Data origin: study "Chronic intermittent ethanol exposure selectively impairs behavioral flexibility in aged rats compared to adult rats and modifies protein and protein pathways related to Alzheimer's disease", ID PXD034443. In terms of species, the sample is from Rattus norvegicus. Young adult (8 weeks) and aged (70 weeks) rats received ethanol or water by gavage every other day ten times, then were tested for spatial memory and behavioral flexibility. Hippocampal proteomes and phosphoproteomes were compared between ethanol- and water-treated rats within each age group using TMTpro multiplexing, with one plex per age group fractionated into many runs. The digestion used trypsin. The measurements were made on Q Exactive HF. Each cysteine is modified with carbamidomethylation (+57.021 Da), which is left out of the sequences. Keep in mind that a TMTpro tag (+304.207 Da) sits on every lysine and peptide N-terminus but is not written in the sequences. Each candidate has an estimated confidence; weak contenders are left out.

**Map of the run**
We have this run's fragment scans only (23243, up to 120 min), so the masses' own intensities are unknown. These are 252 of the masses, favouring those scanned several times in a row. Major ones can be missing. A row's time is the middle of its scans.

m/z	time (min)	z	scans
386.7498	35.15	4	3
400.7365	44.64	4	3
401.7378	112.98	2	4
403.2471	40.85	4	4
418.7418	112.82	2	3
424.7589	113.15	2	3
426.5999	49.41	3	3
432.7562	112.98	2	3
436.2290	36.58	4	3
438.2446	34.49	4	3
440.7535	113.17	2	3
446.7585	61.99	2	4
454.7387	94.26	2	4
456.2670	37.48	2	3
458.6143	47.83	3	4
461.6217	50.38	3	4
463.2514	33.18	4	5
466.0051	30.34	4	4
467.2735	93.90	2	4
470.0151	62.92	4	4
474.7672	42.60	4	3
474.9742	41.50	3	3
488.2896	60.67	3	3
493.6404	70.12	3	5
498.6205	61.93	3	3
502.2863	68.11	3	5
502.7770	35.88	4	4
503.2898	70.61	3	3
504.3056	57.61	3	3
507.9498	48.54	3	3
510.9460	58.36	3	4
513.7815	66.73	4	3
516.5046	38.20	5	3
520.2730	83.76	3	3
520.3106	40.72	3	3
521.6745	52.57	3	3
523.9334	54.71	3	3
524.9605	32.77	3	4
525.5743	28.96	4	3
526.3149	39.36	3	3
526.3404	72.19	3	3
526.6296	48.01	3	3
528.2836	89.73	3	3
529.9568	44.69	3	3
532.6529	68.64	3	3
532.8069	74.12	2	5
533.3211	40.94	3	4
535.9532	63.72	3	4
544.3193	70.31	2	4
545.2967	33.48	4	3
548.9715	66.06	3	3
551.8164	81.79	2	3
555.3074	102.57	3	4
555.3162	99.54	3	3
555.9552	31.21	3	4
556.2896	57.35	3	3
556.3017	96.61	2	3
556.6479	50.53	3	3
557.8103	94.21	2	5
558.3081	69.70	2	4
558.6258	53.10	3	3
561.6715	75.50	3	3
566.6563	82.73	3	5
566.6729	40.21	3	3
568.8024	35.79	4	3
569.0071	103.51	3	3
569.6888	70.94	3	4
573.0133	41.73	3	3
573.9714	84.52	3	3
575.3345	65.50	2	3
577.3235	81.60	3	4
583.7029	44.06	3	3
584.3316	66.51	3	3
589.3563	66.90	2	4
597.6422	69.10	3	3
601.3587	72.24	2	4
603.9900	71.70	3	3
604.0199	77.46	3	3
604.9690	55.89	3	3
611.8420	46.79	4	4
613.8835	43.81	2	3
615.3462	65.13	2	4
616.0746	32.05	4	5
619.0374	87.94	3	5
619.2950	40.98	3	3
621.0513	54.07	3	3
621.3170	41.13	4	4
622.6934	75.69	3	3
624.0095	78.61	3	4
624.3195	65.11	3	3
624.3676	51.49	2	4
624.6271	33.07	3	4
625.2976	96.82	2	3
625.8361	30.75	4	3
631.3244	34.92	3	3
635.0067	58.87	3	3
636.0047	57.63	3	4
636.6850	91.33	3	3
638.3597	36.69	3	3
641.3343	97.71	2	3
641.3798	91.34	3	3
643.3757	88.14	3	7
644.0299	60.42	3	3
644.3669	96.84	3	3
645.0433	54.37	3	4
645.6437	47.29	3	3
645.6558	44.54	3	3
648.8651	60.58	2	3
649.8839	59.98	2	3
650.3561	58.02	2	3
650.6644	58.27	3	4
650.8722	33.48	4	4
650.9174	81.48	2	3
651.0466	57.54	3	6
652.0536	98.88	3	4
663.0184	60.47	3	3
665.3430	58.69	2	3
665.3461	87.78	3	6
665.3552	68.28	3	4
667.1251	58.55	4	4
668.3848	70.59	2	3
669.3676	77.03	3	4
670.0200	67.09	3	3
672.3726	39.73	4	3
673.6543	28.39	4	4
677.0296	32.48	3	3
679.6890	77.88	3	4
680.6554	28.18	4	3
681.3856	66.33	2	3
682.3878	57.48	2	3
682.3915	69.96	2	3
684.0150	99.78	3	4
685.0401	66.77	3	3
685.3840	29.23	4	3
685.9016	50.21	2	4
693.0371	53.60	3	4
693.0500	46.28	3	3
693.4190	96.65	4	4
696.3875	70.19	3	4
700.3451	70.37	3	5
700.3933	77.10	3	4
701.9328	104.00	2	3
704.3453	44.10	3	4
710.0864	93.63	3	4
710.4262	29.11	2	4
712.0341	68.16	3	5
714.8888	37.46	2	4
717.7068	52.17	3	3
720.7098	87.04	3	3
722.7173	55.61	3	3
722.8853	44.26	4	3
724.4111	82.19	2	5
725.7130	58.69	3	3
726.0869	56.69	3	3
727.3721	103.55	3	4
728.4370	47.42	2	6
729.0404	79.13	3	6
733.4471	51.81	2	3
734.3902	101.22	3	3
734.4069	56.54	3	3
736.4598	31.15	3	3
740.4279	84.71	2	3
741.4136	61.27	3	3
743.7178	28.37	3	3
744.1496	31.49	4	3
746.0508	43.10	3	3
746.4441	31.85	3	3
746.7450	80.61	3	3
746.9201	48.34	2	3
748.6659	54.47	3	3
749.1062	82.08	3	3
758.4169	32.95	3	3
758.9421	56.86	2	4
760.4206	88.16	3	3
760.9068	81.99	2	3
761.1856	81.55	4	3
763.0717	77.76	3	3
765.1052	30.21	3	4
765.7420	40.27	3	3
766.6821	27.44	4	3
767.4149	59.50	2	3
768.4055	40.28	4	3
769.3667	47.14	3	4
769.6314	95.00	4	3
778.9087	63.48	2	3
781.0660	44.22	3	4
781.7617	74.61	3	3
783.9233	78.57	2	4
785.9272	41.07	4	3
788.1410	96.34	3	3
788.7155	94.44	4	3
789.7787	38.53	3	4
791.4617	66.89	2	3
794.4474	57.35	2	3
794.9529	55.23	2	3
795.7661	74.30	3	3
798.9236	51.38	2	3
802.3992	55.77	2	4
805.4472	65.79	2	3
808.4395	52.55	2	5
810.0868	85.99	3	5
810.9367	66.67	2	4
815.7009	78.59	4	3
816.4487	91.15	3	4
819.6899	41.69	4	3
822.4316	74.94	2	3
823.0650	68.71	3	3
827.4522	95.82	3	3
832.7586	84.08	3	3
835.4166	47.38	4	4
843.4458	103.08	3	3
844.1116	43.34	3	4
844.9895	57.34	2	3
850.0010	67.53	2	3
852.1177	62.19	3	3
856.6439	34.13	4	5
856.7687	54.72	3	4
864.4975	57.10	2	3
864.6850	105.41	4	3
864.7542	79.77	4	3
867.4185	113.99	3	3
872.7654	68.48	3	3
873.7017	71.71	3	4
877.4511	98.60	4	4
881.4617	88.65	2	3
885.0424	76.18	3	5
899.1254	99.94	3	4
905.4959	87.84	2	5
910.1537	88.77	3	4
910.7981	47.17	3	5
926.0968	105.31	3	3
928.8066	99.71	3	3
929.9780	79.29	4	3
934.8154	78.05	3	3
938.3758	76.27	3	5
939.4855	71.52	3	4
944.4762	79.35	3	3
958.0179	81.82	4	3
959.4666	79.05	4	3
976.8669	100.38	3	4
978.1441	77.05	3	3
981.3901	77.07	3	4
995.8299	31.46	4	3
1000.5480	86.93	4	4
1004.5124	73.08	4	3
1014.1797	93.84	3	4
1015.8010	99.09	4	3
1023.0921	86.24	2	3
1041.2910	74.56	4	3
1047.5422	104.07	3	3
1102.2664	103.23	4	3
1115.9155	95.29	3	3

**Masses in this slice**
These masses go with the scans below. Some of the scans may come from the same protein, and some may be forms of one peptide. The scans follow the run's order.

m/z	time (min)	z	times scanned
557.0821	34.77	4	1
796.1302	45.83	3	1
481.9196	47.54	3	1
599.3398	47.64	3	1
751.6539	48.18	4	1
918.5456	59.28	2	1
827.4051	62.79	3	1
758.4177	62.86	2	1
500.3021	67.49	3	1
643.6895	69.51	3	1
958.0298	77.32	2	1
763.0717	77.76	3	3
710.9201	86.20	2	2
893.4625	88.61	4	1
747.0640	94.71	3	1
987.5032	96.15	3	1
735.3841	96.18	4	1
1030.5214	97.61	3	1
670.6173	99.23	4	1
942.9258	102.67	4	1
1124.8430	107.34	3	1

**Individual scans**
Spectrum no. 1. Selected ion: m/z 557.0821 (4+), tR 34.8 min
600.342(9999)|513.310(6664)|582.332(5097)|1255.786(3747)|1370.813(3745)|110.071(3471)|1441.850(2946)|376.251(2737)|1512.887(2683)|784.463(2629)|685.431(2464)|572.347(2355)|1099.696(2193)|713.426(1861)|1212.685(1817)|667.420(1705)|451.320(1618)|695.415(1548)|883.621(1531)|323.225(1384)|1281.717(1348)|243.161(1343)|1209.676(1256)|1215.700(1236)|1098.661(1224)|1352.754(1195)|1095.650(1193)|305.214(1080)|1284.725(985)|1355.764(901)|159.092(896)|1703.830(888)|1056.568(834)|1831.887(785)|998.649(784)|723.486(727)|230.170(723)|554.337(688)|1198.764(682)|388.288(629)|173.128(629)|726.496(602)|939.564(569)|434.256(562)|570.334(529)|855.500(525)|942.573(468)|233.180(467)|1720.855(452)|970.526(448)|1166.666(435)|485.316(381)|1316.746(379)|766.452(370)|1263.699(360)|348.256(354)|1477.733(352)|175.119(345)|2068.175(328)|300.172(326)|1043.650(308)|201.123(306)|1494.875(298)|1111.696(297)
Proposed sequence: AHSIAAN(deam)GVTDKK
P(correct): 99%
Labelled peaks:
451.32 → y1
883.62 → y2
998.65 → y3
1099.70 → y4
1198.76 → y5
1255.79 → y6
1370.81 → y7
1441.85 → y8
1512.89 → y9
376.25 → b1
513.31 → b2
600.34 → b3
713.43 → b4
784.46 → b5
855.50 → b6
970.53 → b7
1494.88 → y9-H2O
582.33 → b3-H2O
695.42 → b4-H2O
766.45 → b5-H2O
348.26 → a1
485.32 → a2
572.35 → a3
685.43 → a4
173.13 → internal SI-CO
201.12 → internal SI
110.07 → imm H
305.21 → tag ion

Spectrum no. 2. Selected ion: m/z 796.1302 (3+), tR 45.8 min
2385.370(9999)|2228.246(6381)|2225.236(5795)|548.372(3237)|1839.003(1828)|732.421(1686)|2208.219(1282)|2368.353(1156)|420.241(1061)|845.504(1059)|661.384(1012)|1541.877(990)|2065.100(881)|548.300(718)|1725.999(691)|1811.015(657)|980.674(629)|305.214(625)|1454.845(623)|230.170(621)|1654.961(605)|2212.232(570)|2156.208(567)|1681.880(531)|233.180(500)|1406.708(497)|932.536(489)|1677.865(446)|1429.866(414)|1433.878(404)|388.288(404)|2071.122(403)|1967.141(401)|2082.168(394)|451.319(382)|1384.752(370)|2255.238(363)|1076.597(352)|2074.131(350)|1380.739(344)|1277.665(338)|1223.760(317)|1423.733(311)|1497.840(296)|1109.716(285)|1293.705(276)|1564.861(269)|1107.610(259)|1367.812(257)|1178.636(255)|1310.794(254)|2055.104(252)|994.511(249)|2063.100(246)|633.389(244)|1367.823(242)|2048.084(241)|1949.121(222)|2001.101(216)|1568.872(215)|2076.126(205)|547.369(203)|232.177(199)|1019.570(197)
Proposed sequence: DQLALSSGSNEKPK
P(correct): 99%
Labelled peaks:
451.32 → y1
548.37 → y2
980.67 → y3
1109.72 → y4
1223.76 → y5
1310.79 → y6
1367.81 → y7
1454.85 → y8
1541.88 → y9
1654.96 → y10
1726.00 → y11
1967.14 → y13
420.24 → b1
548.30 → b2
661.38 → b3
732.42 → b4
845.50 → b5
932.54 → b6
1019.57 → b7
1076.60 → b8
1277.67 → b10
1406.71 → b11
1839.00 → b12
1949.12 → y13-H2O
633.39 → a3
1811.02 → a12
305.21 → tag ion

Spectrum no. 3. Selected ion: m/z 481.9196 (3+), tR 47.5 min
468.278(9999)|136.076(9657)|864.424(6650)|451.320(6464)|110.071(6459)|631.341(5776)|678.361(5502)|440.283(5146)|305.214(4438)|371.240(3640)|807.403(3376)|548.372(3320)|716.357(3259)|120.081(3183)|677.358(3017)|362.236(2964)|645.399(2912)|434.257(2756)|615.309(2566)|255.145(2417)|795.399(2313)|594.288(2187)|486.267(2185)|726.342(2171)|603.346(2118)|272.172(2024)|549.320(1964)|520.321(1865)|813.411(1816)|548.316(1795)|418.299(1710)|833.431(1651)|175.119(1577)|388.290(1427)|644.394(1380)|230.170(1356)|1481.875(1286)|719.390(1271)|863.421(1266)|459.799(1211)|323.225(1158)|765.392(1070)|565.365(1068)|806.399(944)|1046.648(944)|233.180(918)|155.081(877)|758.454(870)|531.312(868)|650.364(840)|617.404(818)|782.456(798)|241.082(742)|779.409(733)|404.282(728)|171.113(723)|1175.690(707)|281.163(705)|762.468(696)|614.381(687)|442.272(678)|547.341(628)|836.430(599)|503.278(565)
Proposed sequence: YYPTEDVPR
P(correct): 99%
Labelled peaks:
175.12 → y1
272.17 → y2
371.24 → y3
486.27 → y4
615.31 → y5
716.36 → y6
813.41 → y7
468.28 → b1
631.34 → b2
255.15 → y2-NH3
795.40 → y7-H2O
440.28 → a1
603.35 → a2
136.08 → imm Y
305.21 → tag ion

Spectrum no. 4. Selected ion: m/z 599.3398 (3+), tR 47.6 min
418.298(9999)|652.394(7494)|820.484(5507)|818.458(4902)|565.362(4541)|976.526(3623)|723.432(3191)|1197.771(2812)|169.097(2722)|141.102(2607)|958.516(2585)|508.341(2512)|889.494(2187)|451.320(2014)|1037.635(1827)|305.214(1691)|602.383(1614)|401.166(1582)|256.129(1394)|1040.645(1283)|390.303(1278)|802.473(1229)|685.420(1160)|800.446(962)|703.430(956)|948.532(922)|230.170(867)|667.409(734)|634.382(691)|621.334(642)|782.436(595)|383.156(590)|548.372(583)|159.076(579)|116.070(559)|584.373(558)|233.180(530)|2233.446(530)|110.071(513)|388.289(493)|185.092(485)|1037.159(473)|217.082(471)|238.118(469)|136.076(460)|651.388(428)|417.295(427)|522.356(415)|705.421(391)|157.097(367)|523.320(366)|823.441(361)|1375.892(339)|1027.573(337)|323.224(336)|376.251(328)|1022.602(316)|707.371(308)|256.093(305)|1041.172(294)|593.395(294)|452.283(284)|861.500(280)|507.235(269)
Proposed sequence: LPSTDASPASGGK
P(correct): 99%
Labelled peaks:
451.32 → y1
508.34 → y2
565.36 → y3
652.39 → y4
723.43 → y5
820.48 → y6
418.30 → b1
602.38 → b3
703.43 → b4
818.46 → b5
889.49 → b6
976.53 → b7
634.38 → y4-H2O
705.42 → y5-H2O
802.47 → y6-H2O
584.37 → b3-H2O
685.42 → b4-H2O
800.45 → b5-H2O
958.52 → b7-H2O
390.30 → a1
861.50 → a6
948.53 → a7
141.10 → internal PA-CO
157.10 → internal PS-CO
159.08 → internal AS
169.10 → internal PA
185.09 → internal PS
217.08 → internal TD
238.12 → internal ASP-H2O
256.13 → internal ASP
401.17 → internal PSTD
305.21 → tag ion

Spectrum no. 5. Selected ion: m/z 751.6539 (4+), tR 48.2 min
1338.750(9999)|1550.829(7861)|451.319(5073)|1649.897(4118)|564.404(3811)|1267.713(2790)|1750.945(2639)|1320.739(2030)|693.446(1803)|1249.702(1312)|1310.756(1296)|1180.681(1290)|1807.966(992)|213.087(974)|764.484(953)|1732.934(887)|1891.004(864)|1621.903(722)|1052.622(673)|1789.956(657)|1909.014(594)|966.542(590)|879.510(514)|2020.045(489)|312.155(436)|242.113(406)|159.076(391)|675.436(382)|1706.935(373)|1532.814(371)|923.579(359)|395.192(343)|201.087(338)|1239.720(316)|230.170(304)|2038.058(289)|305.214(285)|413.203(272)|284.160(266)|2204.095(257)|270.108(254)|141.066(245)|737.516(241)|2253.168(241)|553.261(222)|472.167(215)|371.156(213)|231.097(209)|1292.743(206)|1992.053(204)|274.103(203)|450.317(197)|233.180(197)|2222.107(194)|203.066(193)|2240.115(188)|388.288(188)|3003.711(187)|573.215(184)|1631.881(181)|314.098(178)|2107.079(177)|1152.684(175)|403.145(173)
Proposed sequence: KGEEQSAPDVTGTESDAELK
P(correct): 99%
Labelled peaks:
451.32 → y1
564.40 → y2
693.45 → y3
764.48 → y4
879.51 → y5
966.54 → y6
737.52 → b1
923.58 → b3
1052.62 → b4
1180.68 → b5
1267.71 → b6
1338.75 → b7
1550.83 → b9
1649.90 → b10
1750.95 → b11
1807.97 → b12
1909.01 → b13
2038.06 → b14
2240.12 → b16
675.44 → y3-H2O
1249.70 → b6-H2O
1320.74 → b7-H2O
1532.81 → b9-H2O
1631.88 → b10-H2O
1732.93 → b11-H2O
1789.96 → b12-H2O
1891.00 → b13-H2O
2020.05 → b14-H2O
2107.08 → b15-H2O
2222.11 → b16-H2O
1152.68 → a5
1239.72 → a6
1310.76 → a7
1621.90 → a10
141.07 → internal SA-H2O
159.08 → internal SA
201.09 → internal AE
203.07 → internal SD
213.09 → internal PD
231.10 → internal TE
274.10 → internal SDA
312.16 → internal PDV
371.16 → internal SAPD
403.15 → internal ESDA
413.20 → internal PDVT
305.21 → tag ion

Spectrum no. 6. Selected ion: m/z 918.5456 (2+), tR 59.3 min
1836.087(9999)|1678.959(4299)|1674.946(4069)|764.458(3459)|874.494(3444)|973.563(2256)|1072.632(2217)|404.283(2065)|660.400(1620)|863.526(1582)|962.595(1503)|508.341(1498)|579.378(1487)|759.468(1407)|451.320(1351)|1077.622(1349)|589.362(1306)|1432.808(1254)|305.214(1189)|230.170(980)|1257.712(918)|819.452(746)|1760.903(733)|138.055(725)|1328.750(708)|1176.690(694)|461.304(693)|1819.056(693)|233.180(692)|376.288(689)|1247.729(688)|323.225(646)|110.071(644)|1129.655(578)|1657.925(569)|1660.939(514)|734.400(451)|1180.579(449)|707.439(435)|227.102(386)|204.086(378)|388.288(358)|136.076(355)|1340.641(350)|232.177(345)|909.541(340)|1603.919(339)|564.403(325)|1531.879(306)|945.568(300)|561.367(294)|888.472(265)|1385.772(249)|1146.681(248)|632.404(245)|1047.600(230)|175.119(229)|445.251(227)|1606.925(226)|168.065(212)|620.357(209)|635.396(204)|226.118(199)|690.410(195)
Proposed sequence: VGQAVDVVGQAGK
P(correct): 99%
Labelled peaks:
451.32 → y1
508.34 → y2
579.38 → y3
707.44 → y4
764.46 → y5
863.53 → y6
962.60 → y7
1077.62 → y8
1176.69 → y9
1247.73 → y10
1432.81 → y12
404.28 → b1
461.30 → b2
589.36 → b3
660.40 → b4
759.47 → b5
874.49 → b6
973.56 → b7
1072.63 → b8
1129.66 → b9
1257.71 → b10
1328.75 → b11
1385.77 → b12
690.41 → y4-NH3
945.57 → y7-NH3
376.29 → a1
561.37 → a3
632.40 → a4
909.54 → p-H2O 2+
1836.09 → p
305.21 → tag ion

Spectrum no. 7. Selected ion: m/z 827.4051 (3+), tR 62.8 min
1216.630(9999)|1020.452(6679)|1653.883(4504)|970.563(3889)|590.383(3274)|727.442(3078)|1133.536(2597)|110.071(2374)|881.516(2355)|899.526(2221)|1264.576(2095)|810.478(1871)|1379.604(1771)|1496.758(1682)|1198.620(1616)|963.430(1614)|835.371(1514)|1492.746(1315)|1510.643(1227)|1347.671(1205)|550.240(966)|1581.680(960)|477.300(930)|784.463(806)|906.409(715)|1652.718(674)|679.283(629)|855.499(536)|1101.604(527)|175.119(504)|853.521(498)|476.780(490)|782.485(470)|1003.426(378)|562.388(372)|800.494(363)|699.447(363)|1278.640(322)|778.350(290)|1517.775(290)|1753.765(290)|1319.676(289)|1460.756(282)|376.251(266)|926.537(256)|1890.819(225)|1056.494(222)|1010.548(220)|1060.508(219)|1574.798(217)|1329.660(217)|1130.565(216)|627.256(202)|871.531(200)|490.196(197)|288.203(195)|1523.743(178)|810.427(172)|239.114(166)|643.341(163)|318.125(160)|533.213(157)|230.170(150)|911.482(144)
Proposed sequence: TAIHTAAMDMLGGAGVESQCR
P(correct): 99%
Labelled peaks:
175.12 → y1
550.24 → y4
679.28 → y5
778.35 → y6
835.37 → y7
906.41 → y8
963.43 → y9
1020.45 → y10
1133.54 → y11
1264.58 → y12
1379.60 → y13
1510.64 → y14
1581.68 → y15
1652.72 → y16
1753.77 → y17
1890.82 → y18
477.30 → b2
590.38 → b3
727.44 → b4
899.53 → b6
970.56 → b7
1101.60 → b8
1216.63 → b9
1347.67 → b10
1460.76 → b11
1517.78 → b12
1574.80 → b13
318.13 → y2-NH3
533.21 → y4-NH3
1003.43 → y10-NH3
810.48 → b5-H2O
881.52 → b6-H2O
476.78 → b7-H2O 2+
1198.62 → b9-H2O
1329.66 → b10-H2O
562.39 → a3
699.45 → a4
871.53 → a6
1319.68 → a10
239.11 → internal HT
110.07 → imm H

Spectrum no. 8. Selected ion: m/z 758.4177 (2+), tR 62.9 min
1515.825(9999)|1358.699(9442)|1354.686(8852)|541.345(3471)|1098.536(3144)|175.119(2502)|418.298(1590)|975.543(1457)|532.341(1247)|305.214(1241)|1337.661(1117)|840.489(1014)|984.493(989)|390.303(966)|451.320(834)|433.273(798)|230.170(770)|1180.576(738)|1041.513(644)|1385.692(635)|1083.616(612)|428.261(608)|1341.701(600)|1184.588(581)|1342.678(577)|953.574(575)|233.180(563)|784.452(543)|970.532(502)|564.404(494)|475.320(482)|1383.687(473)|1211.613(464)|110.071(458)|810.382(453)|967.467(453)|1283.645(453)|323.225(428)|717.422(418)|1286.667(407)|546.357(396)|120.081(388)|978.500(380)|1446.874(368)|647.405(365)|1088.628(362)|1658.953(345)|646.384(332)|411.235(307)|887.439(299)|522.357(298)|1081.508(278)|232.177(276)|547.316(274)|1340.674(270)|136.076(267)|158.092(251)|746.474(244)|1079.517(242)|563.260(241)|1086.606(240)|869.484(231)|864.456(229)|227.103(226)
Proposed sequence: IGGPPNICLDR
P(correct): 99%
Labelled peaks:
175.12 → y1
563.26 → y4
887.44 → y7
984.49 → y8
1041.51 → y9
1098.54 → y10
418.30 → b1
475.32 → b2
532.34 → b3
840.49 → b6
953.57 → b7
158.09 → y1-NH3
967.47 → y8-NH3
1081.51 → y10-NH3
390.30 → a1
1515.83 → p
305.21 → tag ion

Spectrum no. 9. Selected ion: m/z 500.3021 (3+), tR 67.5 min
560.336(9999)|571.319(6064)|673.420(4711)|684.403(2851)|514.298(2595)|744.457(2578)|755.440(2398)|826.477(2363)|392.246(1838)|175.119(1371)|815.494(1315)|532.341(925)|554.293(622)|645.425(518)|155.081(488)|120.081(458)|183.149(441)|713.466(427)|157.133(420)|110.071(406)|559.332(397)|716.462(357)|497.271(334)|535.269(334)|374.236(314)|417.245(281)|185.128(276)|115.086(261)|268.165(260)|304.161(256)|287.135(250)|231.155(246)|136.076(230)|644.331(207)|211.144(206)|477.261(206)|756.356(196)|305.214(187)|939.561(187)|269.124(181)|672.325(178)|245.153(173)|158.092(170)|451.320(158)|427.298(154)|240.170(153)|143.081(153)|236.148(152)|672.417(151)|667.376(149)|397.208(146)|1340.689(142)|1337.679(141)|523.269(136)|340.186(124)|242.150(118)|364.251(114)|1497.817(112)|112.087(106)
Proposed sequence: SPAIAALGPIER
P(correct): 99%
Labelled peaks:
175.12 → y1
304.16 → y2
417.25 → y3
514.30 → y4
571.32 → y5
684.40 → y6
755.44 → y7
826.48 → y8
939.56 → y9
392.25 → b1
560.34 → b3
673.42 → b4
744.46 → b5
815.49 → b6
158.09 → y1-NH3
287.14 → y2-NH3
497.27 → y4-NH3
554.29 → y5-NH3
667.38 → y6-NH3
364.25 → a1
532.34 → a3
645.43 → a4
716.46 → a5
115.09 → internal AA-CO
143.08 → internal AA
155.08 → internal GP
157.13 → internal AI-CO
183.15 → internal PI-CO
185.13 → internal AI
211.14 → internal PI
242.15 → internal ALG
268.17 → internal LGP
340.19 → internal PIE
397.21 → internal GPIE
112.09 → imm R-NH3
305.21 → tag ion

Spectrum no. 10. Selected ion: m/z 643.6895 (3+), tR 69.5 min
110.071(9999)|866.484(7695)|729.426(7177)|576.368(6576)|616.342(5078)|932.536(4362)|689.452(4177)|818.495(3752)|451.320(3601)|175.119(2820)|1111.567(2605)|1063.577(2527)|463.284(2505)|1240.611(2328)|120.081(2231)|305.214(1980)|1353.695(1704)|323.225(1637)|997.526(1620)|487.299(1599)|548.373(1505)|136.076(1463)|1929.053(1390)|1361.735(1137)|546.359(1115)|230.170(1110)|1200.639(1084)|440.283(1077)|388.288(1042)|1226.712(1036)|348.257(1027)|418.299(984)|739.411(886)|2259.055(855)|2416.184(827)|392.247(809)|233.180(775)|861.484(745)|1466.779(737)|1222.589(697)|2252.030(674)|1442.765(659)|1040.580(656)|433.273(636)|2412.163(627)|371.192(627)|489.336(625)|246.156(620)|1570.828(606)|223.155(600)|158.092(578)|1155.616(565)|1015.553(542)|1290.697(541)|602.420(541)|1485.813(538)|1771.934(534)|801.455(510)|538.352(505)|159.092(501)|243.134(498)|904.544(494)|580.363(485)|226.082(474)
Proposed sequence: SALLENMHIEQLAR
P(correct): 99%
Labelled peaks:
175.12 → y1
246.16 → y2
487.30 → y4
616.34 → y5
729.43 → y6
866.48 → y7
997.53 → y8
1111.57 → y9
1240.61 → y10
1353.70 → y11
1466.78 → y12
392.25 → b1
463.28 → b2
576.37 → b3
689.45 → b4
818.50 → b5
932.54 → b6
1063.58 → b7
1200.64 → b8
1442.77 → b10
1570.83 → b11
158.09 → y1-NH3
1222.59 → y10-H2O
548.37 → a3
904.54 → a6
1929.05 → p
243.13 → internal LE
371.19 → internal IEQ
110.07 → imm H
305.21 → tag ion

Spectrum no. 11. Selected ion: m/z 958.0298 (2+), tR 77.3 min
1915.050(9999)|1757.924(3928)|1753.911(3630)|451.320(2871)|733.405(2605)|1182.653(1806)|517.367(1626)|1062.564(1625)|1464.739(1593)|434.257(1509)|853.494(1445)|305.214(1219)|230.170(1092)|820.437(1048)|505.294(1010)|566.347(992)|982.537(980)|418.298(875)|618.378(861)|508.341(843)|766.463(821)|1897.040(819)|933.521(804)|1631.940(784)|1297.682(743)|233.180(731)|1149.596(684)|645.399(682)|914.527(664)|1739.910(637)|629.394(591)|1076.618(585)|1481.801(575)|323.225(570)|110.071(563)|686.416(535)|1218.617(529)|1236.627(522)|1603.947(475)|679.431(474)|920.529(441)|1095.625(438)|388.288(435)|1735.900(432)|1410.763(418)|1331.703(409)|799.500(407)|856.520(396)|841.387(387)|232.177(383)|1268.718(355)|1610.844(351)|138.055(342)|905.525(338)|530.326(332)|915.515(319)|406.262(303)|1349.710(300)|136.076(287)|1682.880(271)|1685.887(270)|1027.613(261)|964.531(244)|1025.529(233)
Proposed sequence: EALDSLESSLDK
P(correct): 99%
Labelled peaks:
451.32 → y1
566.35 → y2
679.43 → y3
766.46 → y4
853.49 → y5
982.54 → y6
1095.63 → y7
1182.65 → y8
1297.68 → y9
1410.76 → y10
1481.80 → y11
434.26 → b1
505.29 → b2
618.38 → b3
733.41 → b4
820.44 → b5
933.52 → b6
1062.56 → b7
1149.60 → b8
1236.63 → b9
1349.71 → b10
1464.74 → b11
964.53 → y6-H2O
915.52 → b6-H2O
1218.62 → b9-H2O
1331.70 → b10-H2O
406.26 → a1
905.53 → a6
1915.05 → p
305.21 → tag ion

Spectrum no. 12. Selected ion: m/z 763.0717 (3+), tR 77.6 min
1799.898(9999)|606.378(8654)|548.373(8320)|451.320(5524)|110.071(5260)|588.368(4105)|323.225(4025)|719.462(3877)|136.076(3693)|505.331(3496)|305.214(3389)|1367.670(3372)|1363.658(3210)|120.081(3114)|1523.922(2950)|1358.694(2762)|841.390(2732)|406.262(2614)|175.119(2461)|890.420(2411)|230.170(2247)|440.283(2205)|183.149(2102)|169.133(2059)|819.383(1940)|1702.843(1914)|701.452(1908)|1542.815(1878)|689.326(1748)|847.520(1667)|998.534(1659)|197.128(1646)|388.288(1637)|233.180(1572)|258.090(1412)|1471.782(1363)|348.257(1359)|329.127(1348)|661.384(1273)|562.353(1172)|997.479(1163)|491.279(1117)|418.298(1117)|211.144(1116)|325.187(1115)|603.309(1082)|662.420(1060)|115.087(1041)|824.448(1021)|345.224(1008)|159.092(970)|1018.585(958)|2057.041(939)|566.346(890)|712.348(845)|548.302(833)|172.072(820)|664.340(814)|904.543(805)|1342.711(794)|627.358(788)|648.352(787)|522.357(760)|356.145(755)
Proposed sequence: TLSLDVFDFEDSYK
P(correct): 30%
Also possible: TLSDLVFDFEDSYK, probability 5%
Labelled peaks (best match):
451.32 → y1
406.26 → b1
606.38 → b3
719.46 → b4
1342.71 → b9
588.37 → b3-H2O
701.45 → b4-H2O
120.08 → imm F
136.08 → imm Y
305.21 → tag ion

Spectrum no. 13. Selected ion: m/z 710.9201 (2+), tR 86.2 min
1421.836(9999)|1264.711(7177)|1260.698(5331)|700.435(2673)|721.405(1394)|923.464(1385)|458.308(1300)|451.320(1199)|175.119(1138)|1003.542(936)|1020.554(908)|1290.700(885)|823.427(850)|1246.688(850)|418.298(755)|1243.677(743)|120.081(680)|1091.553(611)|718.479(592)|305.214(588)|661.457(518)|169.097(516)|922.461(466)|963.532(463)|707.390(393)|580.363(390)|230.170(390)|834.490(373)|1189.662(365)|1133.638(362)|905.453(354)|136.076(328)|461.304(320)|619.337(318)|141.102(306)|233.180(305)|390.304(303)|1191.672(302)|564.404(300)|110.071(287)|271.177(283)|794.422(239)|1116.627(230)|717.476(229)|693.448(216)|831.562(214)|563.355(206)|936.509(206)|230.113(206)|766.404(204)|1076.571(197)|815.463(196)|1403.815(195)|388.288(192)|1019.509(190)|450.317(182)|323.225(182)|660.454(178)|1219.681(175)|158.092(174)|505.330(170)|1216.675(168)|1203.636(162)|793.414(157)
Proposed sequence: LSTDLEGLLR
P(correct): 99%
Labelled peaks:
175.12 → y1
458.31 → y4
700.44 → y6
815.46 → y7
1003.54 → y9
418.30 → b1
505.33 → b2
721.41 → b4
834.49 → b5
963.53 → b6
1020.55 → b7
1133.64 → b8
158.09 → y1-NH3
271.18 → y2-NH3
390.30 → a1
305.21 → tag ion
Probable co-eluting peptide: QGEFGLASICNGGGGASAVLIEK (4+, m/z 711.64): y1 451.32, y2 580.36, b3 619.34, y3 693.45, b4 766.40, b5 823.43, b6 936.51

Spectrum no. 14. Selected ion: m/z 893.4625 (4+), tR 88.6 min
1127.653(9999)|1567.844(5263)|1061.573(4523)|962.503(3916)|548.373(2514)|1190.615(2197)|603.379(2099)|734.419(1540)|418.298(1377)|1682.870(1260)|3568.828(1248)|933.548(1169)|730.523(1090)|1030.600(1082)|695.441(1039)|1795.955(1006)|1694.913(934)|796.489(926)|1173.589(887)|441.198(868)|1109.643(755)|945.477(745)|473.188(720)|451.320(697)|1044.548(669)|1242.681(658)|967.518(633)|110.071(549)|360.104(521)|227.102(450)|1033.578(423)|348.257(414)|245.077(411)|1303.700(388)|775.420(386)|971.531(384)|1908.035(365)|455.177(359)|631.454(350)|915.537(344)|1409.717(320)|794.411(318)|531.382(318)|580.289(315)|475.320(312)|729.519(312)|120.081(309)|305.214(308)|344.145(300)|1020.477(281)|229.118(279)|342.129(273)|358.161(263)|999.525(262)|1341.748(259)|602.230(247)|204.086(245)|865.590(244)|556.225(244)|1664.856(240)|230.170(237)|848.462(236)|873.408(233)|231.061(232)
Proposed sequence: IGQMNNVELDDELLDPEVDPPHTFPK
P(correct): 99%
Labelled peaks:
451.32 → y1
548.37 → y2
695.44 → y3
796.49 → y4
933.55 → y5
1030.60 → y6
1127.65 → y7
1242.68 → y8
1341.75 → y9
1567.84 → y11
1682.87 → y12
1795.96 → y13
794.41 → y18 3+
418.30 → b1
475.32 → b2
603.38 → b3
734.42 → b4
848.46 → b5
962.50 → b6
1061.57 → b7
1190.62 → b8
1303.70 → b9
915.54 → y5-H2O
1109.64 → y7-H2O
775.42 → y11-H2O 2+
1664.86 → y12-H2O
945.48 → b6-NH3
1044.55 → b7-NH3
1173.59 → b8-NH3
1033.58 → a7
227.10 → internal PE
229.12 → internal VE
231.06 → internal DD
245.08 → internal DE
342.13 → internal DPE
344.15 → internal LDD
358.16 → internal ELD
360.10 → internal DDE
441.20 → internal DPEV
473.19 → internal ELDD
580.29 → internal PPHTF
110.07 → imm H
120.08 → imm F
305.21 → tag ion

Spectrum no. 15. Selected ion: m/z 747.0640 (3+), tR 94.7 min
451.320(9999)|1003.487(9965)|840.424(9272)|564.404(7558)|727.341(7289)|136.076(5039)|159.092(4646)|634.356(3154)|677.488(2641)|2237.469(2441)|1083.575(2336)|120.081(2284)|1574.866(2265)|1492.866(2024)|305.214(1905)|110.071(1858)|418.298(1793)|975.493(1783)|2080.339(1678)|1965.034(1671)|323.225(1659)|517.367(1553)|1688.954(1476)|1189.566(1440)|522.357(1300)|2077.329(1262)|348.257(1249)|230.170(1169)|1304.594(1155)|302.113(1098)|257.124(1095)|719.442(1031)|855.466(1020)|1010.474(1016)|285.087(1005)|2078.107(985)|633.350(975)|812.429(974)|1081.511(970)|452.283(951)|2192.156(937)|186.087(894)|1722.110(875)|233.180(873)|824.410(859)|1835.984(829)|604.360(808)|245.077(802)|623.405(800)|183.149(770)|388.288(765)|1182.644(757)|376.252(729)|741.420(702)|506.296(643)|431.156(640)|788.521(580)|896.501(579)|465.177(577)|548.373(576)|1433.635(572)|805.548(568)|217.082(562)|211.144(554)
Proposed sequence: FCDLYWDEQLLK selected as M+1
P(correct): 99%
Labelled peaks:
451.32 → y1
564.40 → y2
677.49 → y3
805.55 → y4
452.28 → b1
727.34 → b3
840.42 → b4
1003.49 → b5
1189.57 → b6
1304.59 → b7
1433.64 → b8
788.52 → y4-NH3
812.43 → a4
975.49 → a5
217.08 → internal DE-CO
245.08 → internal DE
302.11 → internal WD
431.16 → internal WDE
465.18 → internal YWD
120.08 → imm F
136.08 → imm Y
159.09 → imm W
305.21 → tag ion

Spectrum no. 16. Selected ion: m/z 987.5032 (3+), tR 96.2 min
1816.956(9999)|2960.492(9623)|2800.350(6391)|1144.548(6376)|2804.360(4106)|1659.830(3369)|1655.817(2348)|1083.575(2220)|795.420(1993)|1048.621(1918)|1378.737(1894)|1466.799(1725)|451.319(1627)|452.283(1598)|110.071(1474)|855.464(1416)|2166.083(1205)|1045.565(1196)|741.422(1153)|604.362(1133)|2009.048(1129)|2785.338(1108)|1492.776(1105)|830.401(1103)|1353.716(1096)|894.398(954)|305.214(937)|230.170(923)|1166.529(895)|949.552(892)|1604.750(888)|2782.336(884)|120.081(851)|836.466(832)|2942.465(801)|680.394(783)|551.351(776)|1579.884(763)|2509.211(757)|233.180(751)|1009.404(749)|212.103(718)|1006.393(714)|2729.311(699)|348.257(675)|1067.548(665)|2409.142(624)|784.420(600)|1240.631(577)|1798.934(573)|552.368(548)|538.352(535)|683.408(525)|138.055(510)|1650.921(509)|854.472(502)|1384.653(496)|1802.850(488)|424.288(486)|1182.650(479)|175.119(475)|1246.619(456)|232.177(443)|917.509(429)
Proposed sequence: not identified

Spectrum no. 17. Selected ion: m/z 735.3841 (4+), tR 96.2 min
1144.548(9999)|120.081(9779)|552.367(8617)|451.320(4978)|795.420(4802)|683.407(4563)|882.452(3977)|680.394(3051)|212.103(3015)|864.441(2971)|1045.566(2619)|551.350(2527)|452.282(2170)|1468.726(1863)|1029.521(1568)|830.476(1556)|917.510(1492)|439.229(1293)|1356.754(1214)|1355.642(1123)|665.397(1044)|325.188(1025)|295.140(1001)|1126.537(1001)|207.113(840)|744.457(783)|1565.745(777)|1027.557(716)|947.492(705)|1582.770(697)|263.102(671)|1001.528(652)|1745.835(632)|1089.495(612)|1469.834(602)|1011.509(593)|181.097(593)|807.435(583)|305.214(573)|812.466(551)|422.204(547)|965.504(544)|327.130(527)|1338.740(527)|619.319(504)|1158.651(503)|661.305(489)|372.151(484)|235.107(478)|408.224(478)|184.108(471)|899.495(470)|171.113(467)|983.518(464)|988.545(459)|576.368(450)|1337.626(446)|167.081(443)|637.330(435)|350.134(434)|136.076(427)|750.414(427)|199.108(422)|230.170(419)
Proposed sequence: FVEDSFDPNINPTIGASFMTK
P(correct): 99%
Labelled peaks:
451.32 → y1
552.37 → y2
683.41 → y3
830.48 → y4
917.51 → y5
988.55 → y6
1045.57 → y7
1158.65 → y8
1356.75 → y10
452.28 → b1
551.35 → b2
680.39 → b3
795.42 → b4
882.45 → b5
1029.52 → b6
1144.55 → b7
1355.64 → b9
1468.73 → b10
1582.77 → b11
665.40 → y3-H2O
812.47 → y4-H2O
899.50 → y5-H2O
1027.56 → y7-H2O
1338.74 → y10-H2O
864.44 → b5-H2O
1011.51 → b6-H2O
1126.54 → b7-H2O
1337.63 → b9-H2O
1565.75 → b11-NH3
1001.53 → a6
171.11 → internal IG
181.10 → internal PT-H2O
184.11 → internal PN-CO
199.11 → internal PT
207.11 → internal SF-CO
212.10 → internal PN
235.11 → internal SF
263.10 → internal FD
325.19 → internal PNI
327.13 → internal DPN
350.13 → internal DSF
439.23 → internal PNIN
637.33 → internal PNINPT
120.08 → imm F
305.21 → tag ion

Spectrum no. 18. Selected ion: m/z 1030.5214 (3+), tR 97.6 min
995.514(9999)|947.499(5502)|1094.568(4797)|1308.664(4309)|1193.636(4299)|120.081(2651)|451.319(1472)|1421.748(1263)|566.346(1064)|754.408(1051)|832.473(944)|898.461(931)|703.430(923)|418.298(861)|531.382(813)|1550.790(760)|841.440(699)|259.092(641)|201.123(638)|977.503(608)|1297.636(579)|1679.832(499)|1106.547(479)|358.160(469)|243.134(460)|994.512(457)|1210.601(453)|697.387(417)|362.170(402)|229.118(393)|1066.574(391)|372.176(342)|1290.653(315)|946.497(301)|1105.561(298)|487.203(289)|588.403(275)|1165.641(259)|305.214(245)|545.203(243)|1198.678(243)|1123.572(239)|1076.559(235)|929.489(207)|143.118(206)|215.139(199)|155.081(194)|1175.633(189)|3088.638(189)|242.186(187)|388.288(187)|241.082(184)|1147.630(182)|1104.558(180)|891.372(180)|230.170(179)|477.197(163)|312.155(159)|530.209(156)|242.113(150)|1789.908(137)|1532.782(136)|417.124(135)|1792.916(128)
Proposed sequence: LLGDEDFVDLEELSSQPGSGMDK
P(correct): 99%
Labelled peaks:
451.32 → y1
566.35 → y2
697.39 → y3
754.41 → y4
841.44 → y5
898.46 → y6
995.51 → y7
1123.57 → y8
1210.60 → y9
1297.64 → y10
418.30 → b1
531.38 → b2
588.40 → b3
703.43 → b4
832.47 → b5
947.50 → b6
1094.57 → b7
1193.64 → b8
1308.66 → b9
1421.75 → b10
1550.79 → b11
1679.83 → b12
1792.92 → b13
977.50 → y7-H2O
1105.56 → y8-H2O
1106.55 → y8-NH3
929.49 → b6-H2O
1076.56 → b7-H2O
1175.63 → b8-H2O
1290.65 → b9-H2O
1532.78 → b11-H2O
1066.57 → a7
1165.64 → a8
155.08 → internal PG
201.12 → internal LS
215.14 → internal LE-CO
229.12 → internal DL
241.08 → internal EE-H2O
242.11 → internal PGS
243.13 → internal LE
259.09 → internal EE
358.16 → internal DLE
362.17 → internal DFV
372.18 → internal LEE
417.12 → internal GDED
477.20 → internal DFVD
487.20 → internal DLEE
545.20 → internal PGSGMD
120.08 → imm F
305.21 → tag ion

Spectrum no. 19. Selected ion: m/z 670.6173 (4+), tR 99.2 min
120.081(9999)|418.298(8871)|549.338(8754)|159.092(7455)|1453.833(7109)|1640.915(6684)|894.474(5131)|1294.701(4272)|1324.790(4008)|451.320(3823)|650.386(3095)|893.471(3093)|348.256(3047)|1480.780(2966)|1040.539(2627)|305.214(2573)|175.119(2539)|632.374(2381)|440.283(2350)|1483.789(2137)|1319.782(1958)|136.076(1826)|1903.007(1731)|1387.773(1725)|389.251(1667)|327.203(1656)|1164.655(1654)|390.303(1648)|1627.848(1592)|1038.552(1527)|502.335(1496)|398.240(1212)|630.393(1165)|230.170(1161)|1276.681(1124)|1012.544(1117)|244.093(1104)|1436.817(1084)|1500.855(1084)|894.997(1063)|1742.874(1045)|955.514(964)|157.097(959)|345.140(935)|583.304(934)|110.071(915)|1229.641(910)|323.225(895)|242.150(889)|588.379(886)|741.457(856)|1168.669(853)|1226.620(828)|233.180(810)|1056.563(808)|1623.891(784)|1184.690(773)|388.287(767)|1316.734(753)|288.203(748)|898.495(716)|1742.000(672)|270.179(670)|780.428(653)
Proposed sequence: none found

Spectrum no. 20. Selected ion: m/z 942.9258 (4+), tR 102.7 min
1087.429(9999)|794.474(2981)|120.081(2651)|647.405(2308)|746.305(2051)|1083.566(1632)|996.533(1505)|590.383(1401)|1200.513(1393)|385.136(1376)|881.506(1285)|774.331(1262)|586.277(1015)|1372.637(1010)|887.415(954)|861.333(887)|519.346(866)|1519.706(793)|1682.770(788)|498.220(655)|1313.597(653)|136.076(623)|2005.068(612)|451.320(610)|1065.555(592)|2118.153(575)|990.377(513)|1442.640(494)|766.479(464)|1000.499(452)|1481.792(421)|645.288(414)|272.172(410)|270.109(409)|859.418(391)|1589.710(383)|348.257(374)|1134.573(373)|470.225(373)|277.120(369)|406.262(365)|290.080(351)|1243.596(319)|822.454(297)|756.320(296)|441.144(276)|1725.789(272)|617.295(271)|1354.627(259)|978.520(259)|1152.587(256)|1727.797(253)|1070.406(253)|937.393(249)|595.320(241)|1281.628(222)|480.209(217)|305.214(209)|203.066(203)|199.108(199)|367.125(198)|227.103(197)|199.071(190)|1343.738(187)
Proposed sequence: TIAGFSDSCEFYPGDDLFELLPEDCPGCPR
P(correct): 99%
Labelled peaks:
272.17 → y2
586.28 → y5
746.31 → y6
861.33 → y7
990.38 → y8
1087.43 → y9
1200.51 → y10
1313.60 → y11
1442.64 → y12
1589.71 → y13
406.26 → b1
519.35 → b2
590.38 → b3
647.41 → b4
794.47 → b5
881.51 → b6
996.53 → b7
1083.57 → b8
1243.60 → b9
1372.64 → b10
1519.71 → b11
1682.77 → b12
1070.41 → y9-NH3
978.52 → b7-H2O
1065.56 → b8-H2O
1354.63 → b10-H2O
766.48 → a5
199.11 → internal PE-CO
203.07 → internal SD
227.10 → internal PE
270.11 → internal PGD
277.12 → internal EF
290.08 → internal CE
385.14 → internal PGDD
498.22 → internal PGDDL
645.29 → internal PGDDLF
120.08 → imm F
136.08 → imm Y
305.21 → tag ion

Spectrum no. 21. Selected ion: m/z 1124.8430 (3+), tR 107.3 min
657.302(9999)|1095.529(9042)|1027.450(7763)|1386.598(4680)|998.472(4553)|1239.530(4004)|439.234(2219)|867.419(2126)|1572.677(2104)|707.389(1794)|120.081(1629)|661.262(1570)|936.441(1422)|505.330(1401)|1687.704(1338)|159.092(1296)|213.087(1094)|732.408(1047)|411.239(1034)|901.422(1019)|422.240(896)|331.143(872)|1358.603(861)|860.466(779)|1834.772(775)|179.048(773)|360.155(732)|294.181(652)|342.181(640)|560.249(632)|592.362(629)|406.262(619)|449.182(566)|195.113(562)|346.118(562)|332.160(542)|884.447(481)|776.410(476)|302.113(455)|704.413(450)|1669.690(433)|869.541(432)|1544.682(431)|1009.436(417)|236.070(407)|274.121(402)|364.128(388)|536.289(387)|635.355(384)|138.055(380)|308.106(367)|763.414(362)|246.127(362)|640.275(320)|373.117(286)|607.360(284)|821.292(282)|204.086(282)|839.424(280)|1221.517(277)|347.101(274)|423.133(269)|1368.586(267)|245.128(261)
Proposed sequence: TVSDCCPDFWDFCLGIPPPFPPVQGC
P(correct): 99%
Labelled peaks:
179.05 → y1
236.07 → y2
364.13 → y3
560.25 → y5
657.30 → y6
901.42 → y8
998.47 → y9
1095.53 → y10
406.26 → b1
505.33 → b2
592.36 → b3
707.39 → b4
867.42 → b5
1027.45 → b6
1239.53 → b8
1386.60 → b9
1572.68 → b10
1687.70 → b11
1834.77 → b12
346.12 → y3-H2O
347.10 → y3-NH3
640.28 → y6-NH3
1009.44 → b6-H2O
1221.52 → b8-H2O
1368.59 → b9-H2O
1669.69 → b11-H2O
839.42 → a5
1358.60 → a9
1544.68 → a10
195.11 → internal PP
213.09 → internal PD
245.13 → internal PF
246.13 → internal CL-CO
274.12 → internal CL
294.18 → internal PPV
302.11 → internal WD
308.11 → internal FC
331.14 → internal CLG
342.18 → internal PPF
360.16 → internal PDF
373.12 → internal CPD
422.24 → internal PPVQ
423.13 → internal DFC
439.23 → internal PPPF
449.18 → internal DFW
536.29 → internal PPPFP
635.36 → internal PPFPPV
661.26 → internal PDFWD
120.08 → imm F
159.09 → imm W

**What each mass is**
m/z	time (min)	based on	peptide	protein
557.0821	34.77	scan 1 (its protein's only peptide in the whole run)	AHSIAAN(deam)GVTDKK	Elovl2 (rests on one peptide)
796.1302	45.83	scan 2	DQLALSSGSNEKPK	Kndc1
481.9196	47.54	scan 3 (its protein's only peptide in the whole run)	YYPTEDVPR	Rpl6 (rests on one peptide)
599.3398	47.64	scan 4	LPSTDASPASGGK	Rab22a
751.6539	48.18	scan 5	KGEEQSAPDVTGTESDAELK	Ncoa7
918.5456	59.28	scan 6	VGQAVDVVGQAGK	Psmd2
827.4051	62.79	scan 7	TAIHTAAMDMLGGAGVESQCR	Hsdl2
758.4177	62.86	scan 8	IGGPPNICLDR	Stat3
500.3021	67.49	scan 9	SPAIAALGPIER	Pmpcb
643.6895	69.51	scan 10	SALLENMHIEQLAR	Ncoa7
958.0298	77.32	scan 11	EALDSLESSLDK	Ncoa7
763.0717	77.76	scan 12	TLSLDVFDFEDSYK (only a guess)	-
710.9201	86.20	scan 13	LSTDLEGLLR	Kndc1
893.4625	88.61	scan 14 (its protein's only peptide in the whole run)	IGQMNNVELDDELLDPEVDPPHTFPK	Clcn7 (rests on one peptide)
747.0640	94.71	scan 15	FCDLYWDEQLLK selected as M+1	Kndc1
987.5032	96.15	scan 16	unassigned	-
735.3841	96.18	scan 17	FVEDSFDPNINPTIGASFMTK	Rab22a
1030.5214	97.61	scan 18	LLGDEDFVDLEELSSQPGSGMDK	Ncoa7
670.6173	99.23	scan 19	unassigned	-
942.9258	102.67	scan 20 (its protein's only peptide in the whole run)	TIAGFSDSCEFYPGDDLFELLPEDCPGCPR	Kng1 (rests on one peptide)
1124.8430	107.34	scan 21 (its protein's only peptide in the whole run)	TVSDCCPDFWDFCLGIPPPFPPVQGC	Tinagl1 (rests on one peptide)

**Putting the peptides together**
- Scans 2, 13 and 15: 3 peptides of Kinase non-catalytic C-lobe domain-containing protein 1 (Kndc1, D4A8Q2). These scans cover residues 146-155, 703-716 and 929-940 of its 1742 residues.
- Scans 4 and 17: 2 peptides of RAB22A, member RAS oncogene family (Predicted), isoform CRA_b (Rab22a, A0A9K3Y893). These scans cover residues 25-45 and 166-178 of its 194 residues.
- Scans 5, 10, 11 and 18: 4 peptides of Nuclear receptor coactivator 7 (Ncoa7, F1LWN1). These scans cover residues 413-435, 460-479, 606-617 and 783-796 of its 968 residues.